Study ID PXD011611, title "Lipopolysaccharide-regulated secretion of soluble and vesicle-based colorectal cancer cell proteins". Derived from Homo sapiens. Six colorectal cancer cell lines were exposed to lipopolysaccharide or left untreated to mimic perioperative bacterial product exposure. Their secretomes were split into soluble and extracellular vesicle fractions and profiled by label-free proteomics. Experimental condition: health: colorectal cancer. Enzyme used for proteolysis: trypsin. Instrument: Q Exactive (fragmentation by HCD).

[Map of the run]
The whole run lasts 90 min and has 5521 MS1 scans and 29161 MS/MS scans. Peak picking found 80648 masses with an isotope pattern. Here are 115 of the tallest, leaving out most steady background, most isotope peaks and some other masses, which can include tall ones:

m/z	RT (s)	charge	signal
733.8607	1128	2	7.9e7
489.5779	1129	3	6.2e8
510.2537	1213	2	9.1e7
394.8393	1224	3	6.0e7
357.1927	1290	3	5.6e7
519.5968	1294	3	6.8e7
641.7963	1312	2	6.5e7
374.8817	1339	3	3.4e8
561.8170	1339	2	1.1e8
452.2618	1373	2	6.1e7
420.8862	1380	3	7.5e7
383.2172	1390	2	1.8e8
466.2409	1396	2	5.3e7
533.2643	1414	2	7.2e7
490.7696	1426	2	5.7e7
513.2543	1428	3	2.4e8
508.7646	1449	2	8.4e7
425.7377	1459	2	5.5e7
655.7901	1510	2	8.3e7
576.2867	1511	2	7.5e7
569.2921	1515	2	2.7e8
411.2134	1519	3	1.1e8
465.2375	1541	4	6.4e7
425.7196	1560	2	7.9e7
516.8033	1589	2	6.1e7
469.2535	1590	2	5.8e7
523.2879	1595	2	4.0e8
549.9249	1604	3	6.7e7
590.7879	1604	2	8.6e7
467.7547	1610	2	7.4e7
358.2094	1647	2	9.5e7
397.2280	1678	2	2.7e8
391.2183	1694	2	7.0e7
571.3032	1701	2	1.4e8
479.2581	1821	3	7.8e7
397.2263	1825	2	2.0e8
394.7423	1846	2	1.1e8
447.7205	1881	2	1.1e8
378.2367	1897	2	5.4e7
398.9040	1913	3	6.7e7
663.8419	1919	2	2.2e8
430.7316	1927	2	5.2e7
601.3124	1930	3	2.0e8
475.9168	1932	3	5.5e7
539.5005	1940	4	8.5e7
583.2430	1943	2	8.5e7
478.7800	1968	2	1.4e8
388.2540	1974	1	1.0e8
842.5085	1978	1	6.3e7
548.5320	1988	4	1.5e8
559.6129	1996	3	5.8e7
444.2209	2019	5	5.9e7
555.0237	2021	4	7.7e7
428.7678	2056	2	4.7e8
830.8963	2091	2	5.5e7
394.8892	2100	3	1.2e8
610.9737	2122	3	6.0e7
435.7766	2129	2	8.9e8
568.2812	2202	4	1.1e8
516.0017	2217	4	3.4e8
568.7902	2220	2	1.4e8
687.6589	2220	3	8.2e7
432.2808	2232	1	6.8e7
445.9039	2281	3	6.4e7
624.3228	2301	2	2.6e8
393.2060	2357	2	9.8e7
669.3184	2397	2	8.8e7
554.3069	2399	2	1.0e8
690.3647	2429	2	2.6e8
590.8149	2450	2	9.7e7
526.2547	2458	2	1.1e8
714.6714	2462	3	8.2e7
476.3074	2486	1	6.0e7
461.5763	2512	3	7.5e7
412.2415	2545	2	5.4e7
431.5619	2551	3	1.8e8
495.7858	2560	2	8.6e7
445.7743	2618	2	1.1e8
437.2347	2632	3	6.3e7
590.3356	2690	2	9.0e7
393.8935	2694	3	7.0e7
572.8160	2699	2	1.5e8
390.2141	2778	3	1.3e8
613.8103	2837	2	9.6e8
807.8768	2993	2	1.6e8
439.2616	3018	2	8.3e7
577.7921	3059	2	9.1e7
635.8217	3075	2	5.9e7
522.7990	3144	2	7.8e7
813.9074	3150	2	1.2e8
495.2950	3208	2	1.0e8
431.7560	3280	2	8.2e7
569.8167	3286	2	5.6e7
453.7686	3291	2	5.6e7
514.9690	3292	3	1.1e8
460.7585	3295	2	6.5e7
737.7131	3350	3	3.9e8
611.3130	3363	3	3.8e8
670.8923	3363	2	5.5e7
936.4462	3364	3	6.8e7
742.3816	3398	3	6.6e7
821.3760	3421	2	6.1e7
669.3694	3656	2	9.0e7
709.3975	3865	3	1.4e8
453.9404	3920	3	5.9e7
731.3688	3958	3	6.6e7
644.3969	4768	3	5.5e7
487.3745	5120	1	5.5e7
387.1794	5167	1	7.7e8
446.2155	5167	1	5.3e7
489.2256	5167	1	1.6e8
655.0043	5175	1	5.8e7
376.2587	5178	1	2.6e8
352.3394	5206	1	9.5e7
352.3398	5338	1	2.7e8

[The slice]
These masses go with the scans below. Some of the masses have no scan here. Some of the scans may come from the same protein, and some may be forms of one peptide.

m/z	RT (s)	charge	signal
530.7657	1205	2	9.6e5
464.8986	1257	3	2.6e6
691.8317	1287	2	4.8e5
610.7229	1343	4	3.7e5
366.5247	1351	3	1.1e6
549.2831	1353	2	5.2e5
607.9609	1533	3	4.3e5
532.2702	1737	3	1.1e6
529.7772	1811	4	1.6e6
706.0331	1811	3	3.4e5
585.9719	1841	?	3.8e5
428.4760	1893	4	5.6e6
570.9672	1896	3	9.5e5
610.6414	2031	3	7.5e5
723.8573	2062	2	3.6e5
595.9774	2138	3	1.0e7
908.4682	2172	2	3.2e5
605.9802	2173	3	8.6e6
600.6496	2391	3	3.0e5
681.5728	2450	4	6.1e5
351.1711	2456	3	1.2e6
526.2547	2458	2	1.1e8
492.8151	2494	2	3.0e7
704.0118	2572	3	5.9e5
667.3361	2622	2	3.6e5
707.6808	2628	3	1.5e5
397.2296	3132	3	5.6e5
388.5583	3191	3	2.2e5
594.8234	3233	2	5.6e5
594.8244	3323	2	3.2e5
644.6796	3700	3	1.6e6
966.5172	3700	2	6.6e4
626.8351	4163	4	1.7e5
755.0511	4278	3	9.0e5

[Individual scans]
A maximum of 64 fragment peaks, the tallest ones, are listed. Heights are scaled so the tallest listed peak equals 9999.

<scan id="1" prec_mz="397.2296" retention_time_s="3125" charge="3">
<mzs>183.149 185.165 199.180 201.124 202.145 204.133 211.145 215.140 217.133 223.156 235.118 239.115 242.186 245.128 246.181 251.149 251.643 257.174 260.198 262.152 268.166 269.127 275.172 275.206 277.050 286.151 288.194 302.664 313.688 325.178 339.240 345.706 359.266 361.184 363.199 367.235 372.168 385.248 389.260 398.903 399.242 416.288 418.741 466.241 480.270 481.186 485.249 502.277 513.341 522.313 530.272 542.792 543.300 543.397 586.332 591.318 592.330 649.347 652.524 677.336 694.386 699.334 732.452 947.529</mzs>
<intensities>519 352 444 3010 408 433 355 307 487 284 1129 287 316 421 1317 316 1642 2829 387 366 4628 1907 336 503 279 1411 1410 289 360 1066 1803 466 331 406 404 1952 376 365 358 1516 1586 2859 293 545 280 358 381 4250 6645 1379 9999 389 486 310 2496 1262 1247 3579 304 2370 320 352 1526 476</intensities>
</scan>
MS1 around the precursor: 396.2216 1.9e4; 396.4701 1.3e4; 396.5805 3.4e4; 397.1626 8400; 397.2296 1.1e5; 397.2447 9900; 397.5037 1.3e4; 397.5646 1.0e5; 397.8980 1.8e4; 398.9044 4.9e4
Rank 1: none found

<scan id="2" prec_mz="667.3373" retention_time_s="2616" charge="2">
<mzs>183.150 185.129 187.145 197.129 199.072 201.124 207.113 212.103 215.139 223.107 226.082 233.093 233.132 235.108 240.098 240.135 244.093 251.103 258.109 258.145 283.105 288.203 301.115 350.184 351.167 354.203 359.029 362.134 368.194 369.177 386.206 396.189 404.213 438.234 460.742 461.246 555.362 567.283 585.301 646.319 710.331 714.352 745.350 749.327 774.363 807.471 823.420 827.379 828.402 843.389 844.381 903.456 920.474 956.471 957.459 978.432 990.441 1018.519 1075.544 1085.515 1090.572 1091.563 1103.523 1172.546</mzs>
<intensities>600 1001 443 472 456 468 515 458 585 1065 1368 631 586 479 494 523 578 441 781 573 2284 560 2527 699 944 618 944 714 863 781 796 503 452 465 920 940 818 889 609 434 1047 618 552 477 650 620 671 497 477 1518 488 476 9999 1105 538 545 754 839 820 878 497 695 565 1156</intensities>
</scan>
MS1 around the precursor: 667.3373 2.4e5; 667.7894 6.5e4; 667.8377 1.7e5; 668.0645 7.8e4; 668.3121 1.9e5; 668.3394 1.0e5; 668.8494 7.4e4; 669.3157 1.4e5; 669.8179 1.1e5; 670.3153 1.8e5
Rank 1: ENGLPLE[+14.0157]YQEK
Probability: 0.90
Assignments: 226.082 is b2-18; 240.098 is internal QE-18; 244.093 is b2; 258.109 is internal QE; 258.145 is y2-18; 283.105 is b3-18; 301.115 is b3; 354.203 is internal PLE[+14.0157]; 386.206 is y3-18; 396.189 is b4-18; 404.213 is y3; 460.742 is y7^2; 461.246 is y7^2 isotope; 567.283 is y4; 710.331 is y5; 774.363 is internal PLE[+14.0157]YQE; 823.420 is y6; 903.456 is y7-17; 920.474 is y7; 1090.572 is y9

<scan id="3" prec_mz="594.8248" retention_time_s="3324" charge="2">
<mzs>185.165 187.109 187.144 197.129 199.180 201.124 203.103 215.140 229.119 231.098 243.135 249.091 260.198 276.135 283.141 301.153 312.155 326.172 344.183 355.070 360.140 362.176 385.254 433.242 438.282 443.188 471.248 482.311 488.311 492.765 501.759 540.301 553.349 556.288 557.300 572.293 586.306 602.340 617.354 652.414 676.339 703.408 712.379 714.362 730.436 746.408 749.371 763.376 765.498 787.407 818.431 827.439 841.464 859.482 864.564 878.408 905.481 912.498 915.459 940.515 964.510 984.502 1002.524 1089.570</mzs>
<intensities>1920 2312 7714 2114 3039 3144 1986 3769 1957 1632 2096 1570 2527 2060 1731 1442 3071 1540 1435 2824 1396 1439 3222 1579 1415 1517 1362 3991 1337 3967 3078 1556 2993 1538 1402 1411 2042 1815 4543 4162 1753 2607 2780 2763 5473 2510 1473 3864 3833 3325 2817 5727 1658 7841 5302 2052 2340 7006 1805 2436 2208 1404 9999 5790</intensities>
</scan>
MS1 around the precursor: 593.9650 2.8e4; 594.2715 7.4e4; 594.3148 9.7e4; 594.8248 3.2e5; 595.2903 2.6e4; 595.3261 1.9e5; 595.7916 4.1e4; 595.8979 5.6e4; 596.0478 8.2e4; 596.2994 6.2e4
Rank 1: VSE[+14.0157]EIEDIIK
Probability: 0.90
Assignments: 187.109 is b2; 260.198 is y2; 312.155 is b3-18; 360.140 is internal SE[+14.0157]E; 471.248 is internal IEDI; 488.311 is y4; 492.765 is y8-18^2; 572.293 is b5; 586.306 is precursor-17^2; 617.354 is y5; 730.436 is y6; 841.464 is y7-18; 859.482 is y7; 1089.570 is y9

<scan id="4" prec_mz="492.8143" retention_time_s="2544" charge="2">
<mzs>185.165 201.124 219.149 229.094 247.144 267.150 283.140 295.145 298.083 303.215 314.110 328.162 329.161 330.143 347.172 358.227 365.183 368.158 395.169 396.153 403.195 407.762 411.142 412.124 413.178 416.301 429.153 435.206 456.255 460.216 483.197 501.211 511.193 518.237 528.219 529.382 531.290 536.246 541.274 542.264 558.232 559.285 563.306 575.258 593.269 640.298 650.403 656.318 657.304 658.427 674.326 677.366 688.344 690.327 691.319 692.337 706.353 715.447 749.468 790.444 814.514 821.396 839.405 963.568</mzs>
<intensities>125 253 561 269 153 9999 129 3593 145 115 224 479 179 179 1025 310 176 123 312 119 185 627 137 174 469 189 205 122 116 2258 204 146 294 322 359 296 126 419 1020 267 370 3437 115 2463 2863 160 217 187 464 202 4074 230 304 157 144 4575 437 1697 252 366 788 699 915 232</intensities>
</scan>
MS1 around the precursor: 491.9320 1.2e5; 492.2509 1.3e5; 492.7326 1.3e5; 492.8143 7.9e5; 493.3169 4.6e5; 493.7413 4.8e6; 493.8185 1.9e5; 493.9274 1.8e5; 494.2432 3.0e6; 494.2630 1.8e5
Rank 1: GLVGEIIKR
Probability: 0.90
Assignments: 303.215 is y2; 358.227 is y6^2; 407.762 is y7^2; 416.301 is y3; 529.382 is y4; 658.427 is y5; 715.447 is y6; 814.514 is y7

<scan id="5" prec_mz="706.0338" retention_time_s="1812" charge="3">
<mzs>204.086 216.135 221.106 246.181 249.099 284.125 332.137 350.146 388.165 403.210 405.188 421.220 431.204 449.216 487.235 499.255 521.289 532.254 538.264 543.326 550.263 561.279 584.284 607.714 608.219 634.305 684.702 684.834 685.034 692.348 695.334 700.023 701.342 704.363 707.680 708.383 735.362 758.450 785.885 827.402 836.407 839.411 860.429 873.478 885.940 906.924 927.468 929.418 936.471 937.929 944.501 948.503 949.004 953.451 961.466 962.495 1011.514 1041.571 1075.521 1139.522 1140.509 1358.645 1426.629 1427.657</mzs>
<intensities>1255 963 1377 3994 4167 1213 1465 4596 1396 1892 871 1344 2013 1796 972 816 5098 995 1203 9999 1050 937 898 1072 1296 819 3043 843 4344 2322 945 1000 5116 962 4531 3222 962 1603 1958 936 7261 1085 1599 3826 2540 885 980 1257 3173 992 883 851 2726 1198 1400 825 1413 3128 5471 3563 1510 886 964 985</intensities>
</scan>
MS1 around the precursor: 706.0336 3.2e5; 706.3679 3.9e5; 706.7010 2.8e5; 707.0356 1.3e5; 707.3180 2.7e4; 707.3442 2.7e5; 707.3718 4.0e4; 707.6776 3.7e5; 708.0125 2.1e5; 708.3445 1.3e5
Rank 1: TGRVM[+15.9949]LGETNPADSKPGTIR
Probability: 0.90
Assignments: 284.125 is internal PAD; 403.210 is internal RVM[+15.9949]; 499.255 is internal PADSK; 521.289 is y10^2; 538.264 is b10^2; 543.326 is y5; 561.279 is b5; 684.702 is precursor-64^3; 684.834 is y13-17^2; 685.034 is precursor-64^3 isotope; 700.023 is precursor-18^3; 758.450 is y7; 827.402 is b16-17^2; 860.429 is b8; 873.478 is y8; 961.466 is b9; 962.495 is b19-18^2; 1041.571 is y10; 1075.521 is b10; 1358.645 is b13; 1427.657 is b14-18

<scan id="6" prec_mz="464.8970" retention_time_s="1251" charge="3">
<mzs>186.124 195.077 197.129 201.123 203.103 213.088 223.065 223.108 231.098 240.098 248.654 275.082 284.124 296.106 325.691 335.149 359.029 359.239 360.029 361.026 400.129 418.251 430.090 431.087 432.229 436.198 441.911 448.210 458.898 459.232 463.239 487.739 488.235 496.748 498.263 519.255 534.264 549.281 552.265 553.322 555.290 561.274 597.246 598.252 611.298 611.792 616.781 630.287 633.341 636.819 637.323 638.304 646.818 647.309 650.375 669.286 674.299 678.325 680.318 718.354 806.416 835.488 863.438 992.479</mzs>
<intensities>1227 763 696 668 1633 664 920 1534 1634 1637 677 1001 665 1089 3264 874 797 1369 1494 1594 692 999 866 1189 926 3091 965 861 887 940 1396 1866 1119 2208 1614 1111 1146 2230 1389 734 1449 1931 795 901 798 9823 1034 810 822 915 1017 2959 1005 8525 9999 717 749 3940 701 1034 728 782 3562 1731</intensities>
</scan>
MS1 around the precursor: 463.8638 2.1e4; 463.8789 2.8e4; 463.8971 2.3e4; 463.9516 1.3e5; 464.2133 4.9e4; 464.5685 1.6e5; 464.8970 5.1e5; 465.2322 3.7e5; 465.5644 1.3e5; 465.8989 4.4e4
Rank 1: VATQ[+0.9840]EGKEITC[+57.0215]R
Probability: 0.98
Assignments: 186.124 is internal GK; 203.103 is internal TQ[+0.9840]-28; 213.088 is internal TQ[+0.9840]-18; 231.098 is internal TQ[+0.9840]; 335.149 is y2; 432.229 is y7^2; 436.198 is y3; 458.898 is precursor-18^3; 459.232 is precursor-18^3 isotope; 487.739 is y8-18^2; 488.235 is y8-17^2; 496.748 is y8^2; 549.281 is y4; 552.265 is y9-18^2; 561.274 is y9^2; 611.792 is y10^2; 638.304 is y11-18^2; 647.309 is y11^2; 678.325 is y5; 806.416 is y6; 863.438 is y7; 992.479 is y8

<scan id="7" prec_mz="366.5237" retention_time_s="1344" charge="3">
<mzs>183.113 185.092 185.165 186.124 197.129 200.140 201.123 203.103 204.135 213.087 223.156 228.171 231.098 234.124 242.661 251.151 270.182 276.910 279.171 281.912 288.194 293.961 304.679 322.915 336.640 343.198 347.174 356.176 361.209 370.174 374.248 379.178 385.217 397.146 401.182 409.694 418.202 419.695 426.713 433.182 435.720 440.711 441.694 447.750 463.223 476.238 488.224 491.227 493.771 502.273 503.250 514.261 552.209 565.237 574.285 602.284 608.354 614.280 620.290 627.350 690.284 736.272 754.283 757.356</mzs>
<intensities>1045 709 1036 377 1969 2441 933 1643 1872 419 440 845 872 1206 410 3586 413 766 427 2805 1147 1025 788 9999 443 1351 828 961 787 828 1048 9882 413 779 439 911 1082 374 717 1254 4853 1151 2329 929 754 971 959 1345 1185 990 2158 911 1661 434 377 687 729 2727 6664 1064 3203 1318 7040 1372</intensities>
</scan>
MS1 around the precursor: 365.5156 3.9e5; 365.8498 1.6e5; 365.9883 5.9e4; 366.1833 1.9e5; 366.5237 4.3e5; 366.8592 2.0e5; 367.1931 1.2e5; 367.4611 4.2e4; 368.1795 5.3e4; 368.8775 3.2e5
Rank 1: NIIHGSDS[+27.9949]VK
Probability: 0.90
Assignments: 200.140 is a2; 228.171 is y2-18; 343.198 is y3-18; 361.209 is y3; 370.174 is y7-18^2; 379.178 is y7^2; 397.146 is internal HGSD; 426.713 is y8-18^2; 435.720 is y8^2; 476.238 is y4; 602.284 is y6-18; 620.290 is y6; 757.356 is y7

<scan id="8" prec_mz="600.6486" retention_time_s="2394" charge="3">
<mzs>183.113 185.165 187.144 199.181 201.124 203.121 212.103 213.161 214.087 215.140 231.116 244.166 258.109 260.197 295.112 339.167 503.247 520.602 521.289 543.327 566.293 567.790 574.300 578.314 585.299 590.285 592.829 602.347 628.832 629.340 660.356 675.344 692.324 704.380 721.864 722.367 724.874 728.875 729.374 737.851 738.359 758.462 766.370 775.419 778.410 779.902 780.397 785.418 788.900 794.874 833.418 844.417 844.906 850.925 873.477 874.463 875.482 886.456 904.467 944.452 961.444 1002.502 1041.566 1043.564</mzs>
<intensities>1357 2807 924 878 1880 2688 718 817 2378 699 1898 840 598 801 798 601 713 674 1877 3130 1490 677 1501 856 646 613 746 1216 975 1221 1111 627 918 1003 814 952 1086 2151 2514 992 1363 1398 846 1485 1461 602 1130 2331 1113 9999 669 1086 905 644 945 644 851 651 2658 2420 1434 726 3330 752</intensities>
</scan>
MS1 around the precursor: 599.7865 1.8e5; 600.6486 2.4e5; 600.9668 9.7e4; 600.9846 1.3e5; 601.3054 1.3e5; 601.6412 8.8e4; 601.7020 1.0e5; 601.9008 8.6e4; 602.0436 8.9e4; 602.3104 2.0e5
Relative to scan 5, the neutral mass is about 316.16 Da lighter. Shared peaks include that scan's y5, y7, y8, y10 and y10^2.
Rank 1: VMLGE[+14.0157]TNPADSKPGTIR
Probability: 0.85
Assignments: 203.121 is a2; 231.116 is b2; 521.289 is y10^2; 543.327 is y5; 578.314 is y11^2; 628.832 is y12^2; 629.340 is y12^2 isotope; 728.875 is y14^2; 729.374 is y14^2 isotope; 758.462 is y7; 785.418 is y15^2; 850.925 is y16^2; 873.477 is y8; 1041.566 is y10

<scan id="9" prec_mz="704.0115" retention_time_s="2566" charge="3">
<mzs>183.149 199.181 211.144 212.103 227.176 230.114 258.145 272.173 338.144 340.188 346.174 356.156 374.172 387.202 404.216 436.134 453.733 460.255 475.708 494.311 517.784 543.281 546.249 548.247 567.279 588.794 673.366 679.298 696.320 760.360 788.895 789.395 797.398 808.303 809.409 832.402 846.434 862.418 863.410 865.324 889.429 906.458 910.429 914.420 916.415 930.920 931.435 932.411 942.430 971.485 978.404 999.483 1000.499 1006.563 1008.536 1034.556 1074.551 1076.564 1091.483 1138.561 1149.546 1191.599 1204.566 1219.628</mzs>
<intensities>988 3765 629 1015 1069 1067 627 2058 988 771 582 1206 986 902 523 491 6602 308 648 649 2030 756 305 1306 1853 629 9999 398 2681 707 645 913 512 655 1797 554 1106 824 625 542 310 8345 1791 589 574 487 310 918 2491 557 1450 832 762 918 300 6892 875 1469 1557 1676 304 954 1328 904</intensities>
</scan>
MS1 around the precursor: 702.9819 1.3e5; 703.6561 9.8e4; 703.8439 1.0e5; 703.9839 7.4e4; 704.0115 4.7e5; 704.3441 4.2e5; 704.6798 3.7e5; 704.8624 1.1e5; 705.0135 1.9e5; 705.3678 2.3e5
Rank 1: IIC[+57.0215]M[+15.9949]GAKEN[+0.9840]GLPLEYQEK
Probability: 0.98
Assignments: 183.149 is internal LP-28; 199.181 is a2; 211.144 is internal LP; 227.176 is b2; 258.145 is y2-18; 340.188 is internal PLE; 387.202 is b3; 404.216 is y3; 436.134 is internal C[+57.0215]M[+15.9949]GA; 453.733 is y7^2; 546.249 is b10^2; 567.279 is y4; 679.298 is y5-17; 696.320 is y5; 788.895 is y14^2; 789.395 is y14^2 isotope; 809.409 is y6; 862.418 is y15^2; 889.429 is y7-17; 906.458 is y7; 910.429 is y16-64^2; 942.430 is y16^2; 1076.564 is y9; 1091.483 is b10; 1191.599 is y10; 1204.566 is b11

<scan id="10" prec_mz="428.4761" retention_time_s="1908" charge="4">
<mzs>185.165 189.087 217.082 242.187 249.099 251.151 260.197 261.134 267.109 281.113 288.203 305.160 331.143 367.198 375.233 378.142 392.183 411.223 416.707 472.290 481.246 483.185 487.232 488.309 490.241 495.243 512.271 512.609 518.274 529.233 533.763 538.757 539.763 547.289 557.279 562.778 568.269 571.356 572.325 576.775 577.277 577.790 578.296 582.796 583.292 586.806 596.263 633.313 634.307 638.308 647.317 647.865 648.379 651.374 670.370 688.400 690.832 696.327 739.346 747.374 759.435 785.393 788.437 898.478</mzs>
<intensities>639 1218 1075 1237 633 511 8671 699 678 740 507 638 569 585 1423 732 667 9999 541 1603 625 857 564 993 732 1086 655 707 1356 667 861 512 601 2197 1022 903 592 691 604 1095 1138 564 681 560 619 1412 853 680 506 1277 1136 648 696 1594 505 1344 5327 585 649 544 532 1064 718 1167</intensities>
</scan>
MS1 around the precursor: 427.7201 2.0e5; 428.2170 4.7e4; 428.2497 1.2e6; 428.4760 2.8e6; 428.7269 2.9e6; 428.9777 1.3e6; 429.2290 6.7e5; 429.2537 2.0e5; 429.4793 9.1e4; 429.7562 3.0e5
Rank 1: ASEEHLKQHYIDLK
Probability: 0.99
Assignments: 242.187 is y2-18; 260.197 is y2; 392.183 is internal YID; 483.185 is internal SEEH; 488.309 is y4; 518.274 is y12^3; 547.289 is y13^3; 647.865 is y10^2; 651.374 is y5; 788.437 is y6; 898.478 is y7-18

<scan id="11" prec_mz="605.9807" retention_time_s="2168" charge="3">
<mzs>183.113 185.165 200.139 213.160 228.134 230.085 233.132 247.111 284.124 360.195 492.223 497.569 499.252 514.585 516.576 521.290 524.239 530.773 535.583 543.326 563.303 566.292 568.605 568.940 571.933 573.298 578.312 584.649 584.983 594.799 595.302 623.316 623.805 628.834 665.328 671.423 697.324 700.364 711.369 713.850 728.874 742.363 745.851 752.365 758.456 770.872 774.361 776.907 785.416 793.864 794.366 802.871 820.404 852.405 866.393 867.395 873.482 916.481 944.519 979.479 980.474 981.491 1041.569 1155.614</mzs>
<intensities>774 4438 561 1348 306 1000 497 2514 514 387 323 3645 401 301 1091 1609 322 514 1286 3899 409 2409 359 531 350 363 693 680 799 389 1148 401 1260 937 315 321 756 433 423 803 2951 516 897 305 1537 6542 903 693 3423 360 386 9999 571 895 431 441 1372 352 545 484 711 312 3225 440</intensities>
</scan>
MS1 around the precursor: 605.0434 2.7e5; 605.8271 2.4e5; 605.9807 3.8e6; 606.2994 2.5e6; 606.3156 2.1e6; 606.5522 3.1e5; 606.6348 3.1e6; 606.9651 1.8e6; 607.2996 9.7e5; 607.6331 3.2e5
Against scan 8, this peptide measures about 16.00 Da heavier. The peaks in common include scan 8's y7, y8, y10, y10^2, y11^2, y12^2, y14^2 and y15^2. Moved by the same mass: scan 8's b2 to 247.111.
Rank 1: VM[+15.9949]LGE[+14.0157]TNPADSKPGTIR
Probability: 0.90
Assignments: 183.113 is b2-64; 247.111 is b2; 284.124 is internal PAD; 360.195 is b3; 499.252 is internal PADSK; 521.290 is y10^2; 543.326 is y5; 578.312 is y11^2; 584.649 is precursor-64^3; 584.983 is precursor-64^3 isotope; 628.834 is y12^2; 671.423 is y6; 700.364 is y13^2; 711.369 is b7-64; 728.874 is y14^2; 758.456 is y7; 776.907 is y15-17^2; 785.416 is y15^2; 873.482 is y8; 944.519 is y9; 1041.569 is y10; 1155.614 is y11

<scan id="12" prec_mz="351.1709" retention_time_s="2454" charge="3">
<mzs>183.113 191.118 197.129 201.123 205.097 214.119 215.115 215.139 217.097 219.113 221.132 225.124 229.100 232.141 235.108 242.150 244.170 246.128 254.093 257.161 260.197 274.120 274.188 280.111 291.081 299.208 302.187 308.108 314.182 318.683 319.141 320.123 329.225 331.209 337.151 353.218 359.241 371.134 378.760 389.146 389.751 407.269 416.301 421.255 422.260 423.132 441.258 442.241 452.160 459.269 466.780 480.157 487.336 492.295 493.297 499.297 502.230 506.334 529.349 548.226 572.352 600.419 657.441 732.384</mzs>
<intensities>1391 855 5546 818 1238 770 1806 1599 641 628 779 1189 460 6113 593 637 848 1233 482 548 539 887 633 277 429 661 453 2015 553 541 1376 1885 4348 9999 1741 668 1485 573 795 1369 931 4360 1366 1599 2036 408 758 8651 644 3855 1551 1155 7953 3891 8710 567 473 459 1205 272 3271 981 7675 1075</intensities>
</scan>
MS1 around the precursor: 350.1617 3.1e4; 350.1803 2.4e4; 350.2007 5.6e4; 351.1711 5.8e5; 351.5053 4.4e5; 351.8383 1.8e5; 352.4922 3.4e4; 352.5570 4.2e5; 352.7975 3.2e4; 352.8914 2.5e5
Rank 1: GDFC[+57.0215]IQVGR
Probability: 0.99
Assignments: 215.115 is y2-17; 232.141 is y2; 314.182 is y3-17; 320.123 is b3; 331.209 is y3; 423.132 is internal DFC[+57.0215]; 441.258 is y4-18; 442.241 is y4-17; 452.160 is a4; 459.269 is y4; 480.157 is b4; 572.352 is y5; 732.384 is y6

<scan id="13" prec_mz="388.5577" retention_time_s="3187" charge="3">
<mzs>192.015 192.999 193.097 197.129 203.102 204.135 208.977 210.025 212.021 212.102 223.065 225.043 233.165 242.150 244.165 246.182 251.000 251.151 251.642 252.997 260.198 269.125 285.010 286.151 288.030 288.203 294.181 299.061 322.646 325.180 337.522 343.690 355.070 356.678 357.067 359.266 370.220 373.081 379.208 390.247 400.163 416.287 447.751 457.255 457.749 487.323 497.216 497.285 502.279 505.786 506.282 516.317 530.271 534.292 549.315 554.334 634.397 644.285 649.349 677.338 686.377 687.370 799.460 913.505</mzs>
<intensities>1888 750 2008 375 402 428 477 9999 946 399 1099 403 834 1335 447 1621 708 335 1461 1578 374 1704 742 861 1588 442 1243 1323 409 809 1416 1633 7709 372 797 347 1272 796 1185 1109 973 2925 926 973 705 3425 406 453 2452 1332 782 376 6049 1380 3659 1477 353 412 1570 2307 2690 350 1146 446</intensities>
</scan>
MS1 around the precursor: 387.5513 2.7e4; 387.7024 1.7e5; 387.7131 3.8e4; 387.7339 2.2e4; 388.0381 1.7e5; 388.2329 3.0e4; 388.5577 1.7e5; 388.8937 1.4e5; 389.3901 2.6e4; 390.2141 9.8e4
Rank 1: no confident match

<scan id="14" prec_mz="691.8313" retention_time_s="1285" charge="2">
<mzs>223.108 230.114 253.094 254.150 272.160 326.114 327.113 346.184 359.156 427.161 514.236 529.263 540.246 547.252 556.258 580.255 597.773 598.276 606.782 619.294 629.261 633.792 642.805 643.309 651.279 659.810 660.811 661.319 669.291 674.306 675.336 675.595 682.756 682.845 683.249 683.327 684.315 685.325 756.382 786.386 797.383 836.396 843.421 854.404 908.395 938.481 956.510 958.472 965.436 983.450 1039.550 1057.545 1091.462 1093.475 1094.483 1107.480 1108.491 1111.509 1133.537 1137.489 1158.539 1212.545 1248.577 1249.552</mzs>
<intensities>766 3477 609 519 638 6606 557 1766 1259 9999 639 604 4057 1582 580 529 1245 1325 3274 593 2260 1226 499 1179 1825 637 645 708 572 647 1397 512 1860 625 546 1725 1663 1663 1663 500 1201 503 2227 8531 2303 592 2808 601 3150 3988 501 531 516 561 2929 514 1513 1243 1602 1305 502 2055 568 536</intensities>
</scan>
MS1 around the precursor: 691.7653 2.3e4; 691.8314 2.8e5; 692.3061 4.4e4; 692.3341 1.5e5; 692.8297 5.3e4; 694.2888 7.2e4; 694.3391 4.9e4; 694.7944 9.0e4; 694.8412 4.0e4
Rank 1: VATQEGKEITC[+47.9847]R
Probability: 0.85
Assignments: 230.114 is internal TQ; 254.150 is b3-18; 272.160 is b3; 326.114 is y2; 359.156 is internal TQE; 427.161 is y3; 529.263 is b5; 540.246 is y4; 547.252 is y9-18^2; 556.258 is y9^2; 597.773 is y10-18^2; 598.276 is y10-18^2 isotope; 606.782 is y10^2; 633.792 is y11-17^2; 651.279 is y5-18; 669.291 is y5; 683.327 is precursor-17^2; 797.383 is y6; 836.396 is y7-18; 843.421 is b8; 854.404 is y7; 956.510 is b9; 965.436 is y8-18; 983.450 is y8; 1039.550 is b10-18; 1057.545 is b10; 1094.483 is y9-17; 1111.509 is y9; 1212.545 is y10

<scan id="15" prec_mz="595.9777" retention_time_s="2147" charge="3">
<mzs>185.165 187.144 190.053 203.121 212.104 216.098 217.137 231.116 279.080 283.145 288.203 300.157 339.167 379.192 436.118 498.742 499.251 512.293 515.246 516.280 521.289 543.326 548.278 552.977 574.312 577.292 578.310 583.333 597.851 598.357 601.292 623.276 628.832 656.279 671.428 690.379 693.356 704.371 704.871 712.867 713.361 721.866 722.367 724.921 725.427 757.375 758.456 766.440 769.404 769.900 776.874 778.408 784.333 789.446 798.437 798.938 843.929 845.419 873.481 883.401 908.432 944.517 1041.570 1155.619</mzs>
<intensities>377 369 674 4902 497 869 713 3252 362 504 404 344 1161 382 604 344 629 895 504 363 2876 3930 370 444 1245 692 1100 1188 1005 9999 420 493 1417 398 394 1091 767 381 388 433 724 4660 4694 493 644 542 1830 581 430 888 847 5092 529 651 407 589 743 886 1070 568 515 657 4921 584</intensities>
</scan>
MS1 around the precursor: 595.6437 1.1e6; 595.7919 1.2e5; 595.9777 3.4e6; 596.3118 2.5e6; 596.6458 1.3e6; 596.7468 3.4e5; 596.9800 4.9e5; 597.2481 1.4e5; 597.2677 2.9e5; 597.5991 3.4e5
Against scan 8, this peptide measures about 14.01 Da lighter. The peaks in common include scan 8's b2, y5, y7, y8, y10, y10^2, y11^2 and y12^2. Shifted by that mass, divided by the ion's charge: scan 8's y14^2 to 721.866, y15^2 to 778.408, y16^2 to 843.929.
Rank 1: VMLGETNPADSKPGTIR
Probability: 0.99
Assignments: 203.121 is a2; 212.104 is internal NP; 216.098 is internal TN; 231.116 is b2; 288.203 is y2; 300.157 is internal LGE; 499.251 is internal PADSK; 521.289 is y10^2; 543.326 is y5; 578.310 is y11^2; 628.832 is y12^2; 693.356 is y13^2; 712.867 is y14-18^2; 721.866 is y14^2; 722.367 is y14^2 isotope; 758.456 is y7; 769.404 is y15-18^2; 769.900 is y15-17^2; 778.408 is y15^2; 843.929 is y16^2; 873.481 is y8; 944.517 is y9; 1041.570 is y10; 1155.619 is y11

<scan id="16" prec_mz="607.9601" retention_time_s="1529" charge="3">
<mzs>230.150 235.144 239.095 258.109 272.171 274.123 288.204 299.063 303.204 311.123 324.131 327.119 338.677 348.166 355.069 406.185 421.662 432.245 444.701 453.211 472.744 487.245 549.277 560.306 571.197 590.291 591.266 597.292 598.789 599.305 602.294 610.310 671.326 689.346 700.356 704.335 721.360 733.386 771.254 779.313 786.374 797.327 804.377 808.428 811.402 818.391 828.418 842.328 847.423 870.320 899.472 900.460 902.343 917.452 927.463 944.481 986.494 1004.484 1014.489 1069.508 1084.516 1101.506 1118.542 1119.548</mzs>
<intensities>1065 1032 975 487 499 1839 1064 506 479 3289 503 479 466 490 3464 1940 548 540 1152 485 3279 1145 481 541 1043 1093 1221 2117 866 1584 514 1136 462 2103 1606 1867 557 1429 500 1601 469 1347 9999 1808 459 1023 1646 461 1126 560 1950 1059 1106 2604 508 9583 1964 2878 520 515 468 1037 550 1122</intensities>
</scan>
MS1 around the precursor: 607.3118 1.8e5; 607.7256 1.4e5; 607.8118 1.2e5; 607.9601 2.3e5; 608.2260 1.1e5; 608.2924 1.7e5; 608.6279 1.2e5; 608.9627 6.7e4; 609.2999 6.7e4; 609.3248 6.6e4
Rank 1: M[+15.9949]NKSNLNSLDEQEGVK
Probability: 0.99
Assignments: 303.204 is y3; 432.245 is y4; 444.701 is b8-17^2; 453.211 is b8^2; 560.306 is y5; 591.266 is b5; 602.294 is precursor-17^3; 671.326 is y6-18; 689.346 is y6; 704.335 is b6; 786.374 is y7-18; 804.377 is y7; 818.391 is b7; 917.452 is y8; 986.494 is y9-18; 1004.484 is y9; 1101.506 is y10-17; 1118.542 is y10

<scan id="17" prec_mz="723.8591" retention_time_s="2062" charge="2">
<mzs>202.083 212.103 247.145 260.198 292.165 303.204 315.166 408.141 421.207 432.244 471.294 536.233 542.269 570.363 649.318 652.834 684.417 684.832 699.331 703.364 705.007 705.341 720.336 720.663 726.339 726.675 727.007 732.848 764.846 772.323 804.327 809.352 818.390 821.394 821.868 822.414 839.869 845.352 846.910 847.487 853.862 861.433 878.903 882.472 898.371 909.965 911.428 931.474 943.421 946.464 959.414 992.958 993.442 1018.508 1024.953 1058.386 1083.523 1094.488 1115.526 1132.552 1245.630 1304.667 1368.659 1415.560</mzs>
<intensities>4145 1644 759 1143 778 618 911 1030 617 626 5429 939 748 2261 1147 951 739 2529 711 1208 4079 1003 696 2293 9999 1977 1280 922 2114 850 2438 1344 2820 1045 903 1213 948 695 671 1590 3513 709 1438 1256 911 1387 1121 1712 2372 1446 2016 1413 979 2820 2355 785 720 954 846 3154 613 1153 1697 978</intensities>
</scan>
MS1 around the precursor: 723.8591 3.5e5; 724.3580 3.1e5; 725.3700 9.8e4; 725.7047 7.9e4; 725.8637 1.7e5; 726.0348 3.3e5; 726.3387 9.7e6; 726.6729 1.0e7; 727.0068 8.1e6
Rank 1: SNLNSLDE[+14.0157]QEGVK
Probability: 0.80
Competing matches: SNLNSLDEQE[+14.0157]GVK (prob. 0.05)
The fragments leave the site open.
Assignments under the best match: 202.083 is b2; 303.204 is y3; 315.166 is b3; 432.244 is y4; 703.364 is y6; 726.339 is b7-18; 818.390 is y7; 931.474 is y8; 1018.508 is y9; 1115.526 is y10-17; 1132.552 is y10; 1245.630 is y11

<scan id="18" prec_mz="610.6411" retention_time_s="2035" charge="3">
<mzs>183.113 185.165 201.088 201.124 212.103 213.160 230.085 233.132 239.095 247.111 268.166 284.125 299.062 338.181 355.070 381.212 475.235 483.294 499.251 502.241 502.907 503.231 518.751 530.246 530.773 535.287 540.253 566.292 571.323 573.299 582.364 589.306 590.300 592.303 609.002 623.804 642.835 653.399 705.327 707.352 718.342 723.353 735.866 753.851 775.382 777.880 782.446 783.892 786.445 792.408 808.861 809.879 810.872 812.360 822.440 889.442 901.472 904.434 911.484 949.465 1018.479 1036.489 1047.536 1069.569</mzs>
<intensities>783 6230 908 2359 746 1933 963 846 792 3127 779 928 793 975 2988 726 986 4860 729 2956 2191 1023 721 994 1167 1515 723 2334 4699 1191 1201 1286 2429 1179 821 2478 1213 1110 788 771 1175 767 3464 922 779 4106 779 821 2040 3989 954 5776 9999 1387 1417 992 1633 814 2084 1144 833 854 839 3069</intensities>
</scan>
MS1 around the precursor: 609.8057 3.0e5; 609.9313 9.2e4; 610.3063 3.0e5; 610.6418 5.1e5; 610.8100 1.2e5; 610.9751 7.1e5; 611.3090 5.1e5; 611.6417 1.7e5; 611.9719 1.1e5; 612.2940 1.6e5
Compared with scan 11, the neutral mass is about 13.98 Da heavier. Shared peaks include scan 11's b2. Shifted by that mass, divided by the ion's charge: that scan's y13^2 to 707.352, y14^2 to 735.866, y15^2 to 792.408.
Rank 1: VM[+15.9949]LGETNPADSKPGT[+27.9949]IR
Probability: 0.80
Assignments: 183.113 is b2-64; 247.111 is b2; 284.125 is internal PAD; 499.251 is internal PADSK; 535.287 is y10^2; 571.323 is y5; 589.306 is precursor-64^3; 592.303 is y11^2; 642.835 is y12^2; 707.352 is y13^2; 735.866 is y14^2; 783.892 is y15-17^2; 786.445 is y7; 792.408 is y15^2; 901.472 is y8; 1069.569 is y10

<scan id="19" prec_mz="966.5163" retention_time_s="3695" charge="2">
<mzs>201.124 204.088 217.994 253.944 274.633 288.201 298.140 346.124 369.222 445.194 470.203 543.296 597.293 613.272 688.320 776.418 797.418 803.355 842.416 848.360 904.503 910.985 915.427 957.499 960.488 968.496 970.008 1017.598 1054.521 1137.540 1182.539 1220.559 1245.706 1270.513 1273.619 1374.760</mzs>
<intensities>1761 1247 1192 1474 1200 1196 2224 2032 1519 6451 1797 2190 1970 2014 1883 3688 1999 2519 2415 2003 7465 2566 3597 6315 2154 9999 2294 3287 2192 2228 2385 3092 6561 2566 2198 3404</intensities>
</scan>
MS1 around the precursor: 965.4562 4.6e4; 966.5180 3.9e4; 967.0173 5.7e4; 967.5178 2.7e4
Rank 1: VSEEIEDIIKKGETQTL
Probability: 0.90
Assignments: 298.140 is b3-18; 346.124 is internal SEE; 445.194 is b4; 776.418 is y7; 904.503 is y8; 915.427 is b8; 957.499 is precursor-18^2; 1017.598 is y9; 1245.706 is y11; 1374.760 is y12

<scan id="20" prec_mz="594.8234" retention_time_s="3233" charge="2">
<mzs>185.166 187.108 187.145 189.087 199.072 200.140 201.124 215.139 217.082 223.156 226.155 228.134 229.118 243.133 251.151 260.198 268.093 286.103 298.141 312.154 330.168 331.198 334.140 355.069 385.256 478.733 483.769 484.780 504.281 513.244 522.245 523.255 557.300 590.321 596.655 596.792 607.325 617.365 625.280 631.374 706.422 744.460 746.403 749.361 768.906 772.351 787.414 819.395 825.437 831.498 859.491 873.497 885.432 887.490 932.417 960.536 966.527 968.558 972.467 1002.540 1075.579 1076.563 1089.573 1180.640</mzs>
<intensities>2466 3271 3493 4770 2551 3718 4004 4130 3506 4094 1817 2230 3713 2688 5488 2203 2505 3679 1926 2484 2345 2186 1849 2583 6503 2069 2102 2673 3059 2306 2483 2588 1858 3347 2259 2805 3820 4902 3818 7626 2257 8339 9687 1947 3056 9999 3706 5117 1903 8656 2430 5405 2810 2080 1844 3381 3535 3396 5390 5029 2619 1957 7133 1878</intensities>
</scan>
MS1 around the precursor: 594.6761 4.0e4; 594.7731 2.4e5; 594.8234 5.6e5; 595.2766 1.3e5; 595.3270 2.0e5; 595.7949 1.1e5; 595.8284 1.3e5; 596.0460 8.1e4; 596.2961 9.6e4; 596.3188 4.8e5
Same precursor as scan 3, but 2 min earlier. A modification may sit on another residue here, which would move the fragments between the two sites. Recurring here: scan 3's b2, y2 and y9.
Rank 1: VSEEIE[+14.0157]DIIK
Probability: 0.75
Competing matches: VSEEIED[+14.0157]IIK (prob. 0.10)
The fragments leave the site open.
Assignments under the best match: 187.108 is b2; 260.198 is y2; 298.141 is b3-18; 631.374 is y5; 744.460 is y6; 873.497 is y7; 1002.540 is y8; 1089.573 is y9

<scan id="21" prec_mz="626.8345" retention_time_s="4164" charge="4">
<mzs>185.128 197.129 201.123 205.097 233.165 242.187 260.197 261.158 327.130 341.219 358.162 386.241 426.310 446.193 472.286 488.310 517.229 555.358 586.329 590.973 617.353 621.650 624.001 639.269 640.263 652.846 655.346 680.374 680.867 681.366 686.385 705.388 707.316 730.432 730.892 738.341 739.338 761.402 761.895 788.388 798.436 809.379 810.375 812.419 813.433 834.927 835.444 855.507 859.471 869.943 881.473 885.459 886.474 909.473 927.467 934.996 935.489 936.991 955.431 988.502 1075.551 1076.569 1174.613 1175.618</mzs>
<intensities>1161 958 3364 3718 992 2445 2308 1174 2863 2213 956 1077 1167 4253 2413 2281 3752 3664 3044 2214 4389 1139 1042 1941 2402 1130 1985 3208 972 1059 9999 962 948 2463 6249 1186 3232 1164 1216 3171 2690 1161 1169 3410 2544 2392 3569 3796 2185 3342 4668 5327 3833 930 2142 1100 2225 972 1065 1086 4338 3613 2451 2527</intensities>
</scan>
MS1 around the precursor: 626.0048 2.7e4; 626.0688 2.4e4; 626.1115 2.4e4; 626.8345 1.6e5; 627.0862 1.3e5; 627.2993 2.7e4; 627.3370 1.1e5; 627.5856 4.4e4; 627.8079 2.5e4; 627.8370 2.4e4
Against scan 3, this peptide measures about 1315.67 Da heavier. Shared peaks include that scan's y2, y4, y5, y6 and y7.
Rank 1: LKAIEPNDYTGKVSEEIEDIIK
Probability: 0.99
Assignments: 242.187 is b2; 260.197 is y2; 327.130 is internal PND; 358.162 is internal IED; 386.241 is internal TGKV; 426.310 is b4; 488.310 is y4; 555.358 is b5; 617.353 is y5; 680.374 is y12^2; 730.432 is y6; 730.892 is y13^2; 812.419 is y14^2; 835.444 is precursor^3; 859.471 is y7; 869.943 is y15^2; 881.473 is b8; 935.489 is b17-18^2; 988.502 is y8; 1075.551 is y9; 1174.613 is y10; 1175.618 is y10 isotope

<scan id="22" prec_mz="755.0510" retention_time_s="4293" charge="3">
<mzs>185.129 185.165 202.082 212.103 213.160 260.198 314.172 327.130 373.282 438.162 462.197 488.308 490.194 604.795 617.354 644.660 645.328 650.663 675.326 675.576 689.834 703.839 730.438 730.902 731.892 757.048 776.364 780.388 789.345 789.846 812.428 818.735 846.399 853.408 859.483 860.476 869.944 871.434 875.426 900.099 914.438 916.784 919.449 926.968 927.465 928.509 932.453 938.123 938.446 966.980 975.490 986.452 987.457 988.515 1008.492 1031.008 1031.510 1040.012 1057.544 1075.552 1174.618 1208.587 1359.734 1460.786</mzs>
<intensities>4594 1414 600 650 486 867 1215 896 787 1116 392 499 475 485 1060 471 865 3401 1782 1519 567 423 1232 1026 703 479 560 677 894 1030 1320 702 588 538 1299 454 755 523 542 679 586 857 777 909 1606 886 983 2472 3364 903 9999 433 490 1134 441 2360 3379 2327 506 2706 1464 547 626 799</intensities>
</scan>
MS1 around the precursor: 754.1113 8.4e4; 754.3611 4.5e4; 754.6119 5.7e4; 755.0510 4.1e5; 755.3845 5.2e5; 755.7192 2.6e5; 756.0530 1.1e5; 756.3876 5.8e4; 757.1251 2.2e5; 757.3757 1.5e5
Compared with scan 21, this peptide measures about 241.18 Da lighter. Shared peaks include scan 21's y6, y7, y8, y9, y10, y13^2, y14^2 and y15^2. Moved by the same mass: scan 21's b4 to 185.129 (b2 here), b5 to 314.172 (b3 here).
Rank 1: AIEPNDYTGKVSEEIEDIIK
Probability: 0.99
Assignments: 185.129 is b2; 212.103 is internal PN; 260.198 is y2; 314.172 is b3; 327.130 is internal PND; 373.282 is y3; 488.308 is y4; 490.194 is internal PNDY; 617.354 is y5; 650.663 is y17^3; 730.438 is y6; 730.902 is y13^2; 812.428 is y14^2; 859.483 is y7; 869.944 is y15^2; 926.968 is y16^2; 927.465 is y16^2 isotope; 966.980 is y17-17^2; 975.490 is y17^2; 988.515 is y8; 1031.008 is y18-18^2; 1031.510 is y18-17^2; 1040.012 is y18^2; 1057.544 is y9-18; 1075.552 is y9; 1174.618 is y10; 1359.734 is y12; 1460.786 is y13

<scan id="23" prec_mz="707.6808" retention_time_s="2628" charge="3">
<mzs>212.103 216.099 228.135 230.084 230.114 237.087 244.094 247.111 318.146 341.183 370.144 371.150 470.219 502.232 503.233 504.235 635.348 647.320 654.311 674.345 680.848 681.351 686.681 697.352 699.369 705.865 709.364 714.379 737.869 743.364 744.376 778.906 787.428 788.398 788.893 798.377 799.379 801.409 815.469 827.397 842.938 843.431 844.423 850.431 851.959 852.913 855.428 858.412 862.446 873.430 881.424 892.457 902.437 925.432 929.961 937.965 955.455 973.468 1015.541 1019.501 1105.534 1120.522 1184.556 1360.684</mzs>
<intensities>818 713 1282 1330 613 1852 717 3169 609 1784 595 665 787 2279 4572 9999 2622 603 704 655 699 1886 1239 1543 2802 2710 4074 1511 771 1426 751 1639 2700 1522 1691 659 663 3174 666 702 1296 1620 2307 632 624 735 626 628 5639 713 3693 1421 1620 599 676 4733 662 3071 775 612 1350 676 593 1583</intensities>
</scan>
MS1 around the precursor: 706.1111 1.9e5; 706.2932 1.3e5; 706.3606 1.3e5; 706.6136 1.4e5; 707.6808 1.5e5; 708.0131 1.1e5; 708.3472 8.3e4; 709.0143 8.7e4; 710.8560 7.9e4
Against scan 11, this peptide measures about 305.10 Da heavier. Shared peaks include scan 11's b2. Moved by the same mass, divided by the ion's charge: that scan's y13^2 to 852.913 (y16^2 here), y14^2 to 881.424 (y17^2 here), y15^2 to 937.965 (y18^2 here).
Rank 1: VM[+15.9949]LGETNPADSKPGTIRGDF
Probability: 0.90
Assignments: 247.111 is b2; 318.146 is internal M[+15.9949]LG; 680.848 is y13^2; 697.352 is b7-64; 737.869 is y14^2; 788.398 is y15^2; 788.893 is y15^2 isotope; 844.423 is y8-18; 852.913 is y16^2; 858.412 is b8; 862.446 is y8; 881.424 is y17^2; 892.457 is b17^2; 937.965 is y18^2; 1360.684 is y13

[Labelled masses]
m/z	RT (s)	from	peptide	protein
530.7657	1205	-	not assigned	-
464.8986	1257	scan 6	VATQ[+0.9840]EGKEITC[+57.0215]R	GGCT
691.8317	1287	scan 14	VATQEGKEITC[+47.9847]R	GGCT
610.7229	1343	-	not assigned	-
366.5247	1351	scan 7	NIIHGSDS[+27.9949]VK	NME2 (or a close relative)
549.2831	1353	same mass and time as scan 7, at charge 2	NIIHGSDS[+27.9949]VK	NME2 (or a close relative)
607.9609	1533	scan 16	M[+15.9949]NKSNLNSLDEQEGVK	GGCT
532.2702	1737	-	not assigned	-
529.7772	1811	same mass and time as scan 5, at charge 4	TGRVM[+15.9949]LGETNPADSKPGTIR	NME2 (or a close relative)
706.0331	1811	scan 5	TGRVM[+15.9949]LGETNPADSKPGTIR	NME2 (or a close relative)
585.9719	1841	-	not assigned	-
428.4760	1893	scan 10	ASEEHLKQHYIDLK	NME2 (or a close relative)
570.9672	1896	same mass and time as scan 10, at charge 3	ASEEHLKQHYIDLK	NME2 (or a close relative)
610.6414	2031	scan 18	VM[+15.9949]LGETNPADSKPGT[+27.9949]IR (uncertain)	NME2 (or a close relative), if the peptide is right
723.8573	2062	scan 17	SNLNSLDE[+14.0157]QEGVK (site uncertain)	GGCT
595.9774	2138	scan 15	VMLGETNPADSKPGTIR	NME2 (or a close relative)
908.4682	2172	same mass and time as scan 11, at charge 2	VM[+15.9949]LGE[+14.0157]TNPADSKPGTIR	NME2 (or a close relative)
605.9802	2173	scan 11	VM[+15.9949]LGE[+14.0157]TNPADSKPGTIR	NME2 (or a close relative)
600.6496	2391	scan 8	VMLGE[+14.0157]TNPADSKPGTIR	NME2 (or a close relative)
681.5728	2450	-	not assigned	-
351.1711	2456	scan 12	GDFC[+57.0215]IQVGR	NME2 (or a close relative)
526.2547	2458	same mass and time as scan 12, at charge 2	GDFC[+57.0215]IQVGR	NME2 (or a close relative)
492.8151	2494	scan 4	GLVGEIIKR	NME2 (or a close relative)
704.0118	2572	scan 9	IIC[+57.0215]M[+15.9949]GAKEN[+0.9840]GLPLEYQEK	GGCT
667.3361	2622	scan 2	ENGLPLE[+14.0157]YQEK	GGCT
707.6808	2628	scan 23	VM[+15.9949]LGETNPADSKPGTIRGDF	NME2 (or a close relative)
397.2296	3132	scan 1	not assigned	-
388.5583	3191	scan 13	not assigned	-
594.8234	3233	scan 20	VSEEIE[+14.0157]DIIK (site uncertain)	GGCT
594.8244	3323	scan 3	VSE[+14.0157]EIEDIIK	GGCT
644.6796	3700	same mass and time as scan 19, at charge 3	VSEEIEDIIKKGETQTL	GGCT
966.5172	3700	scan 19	VSEEIEDIIKKGETQTL	GGCT
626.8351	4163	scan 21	LKAIEPNDYTGKVSEEIEDIIK	GGCT
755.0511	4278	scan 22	AIEPNDYTGKVSEEIEDIIK	GGCT

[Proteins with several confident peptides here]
- Scans 2, 3, 6, 9, 14, 16, 17, 19, 20, 21 and 22: 9 peptides of Gamma-glutamylcyclotransferase (GGCT, O75223). These scans cover residues 86-101, 112-123 and 142-188 of its 188 residues.
- Scans 4, 5, 7, 8, 10, 11, 12, 15 and 23: 7 peptides of Nucleoside diphosphate kinase B (NME2, P22392). These scans cover residues 19-27, 43-56 and 86-124 of its 152 residues. Each could also come from a close relative. Scan 18 may belong here too.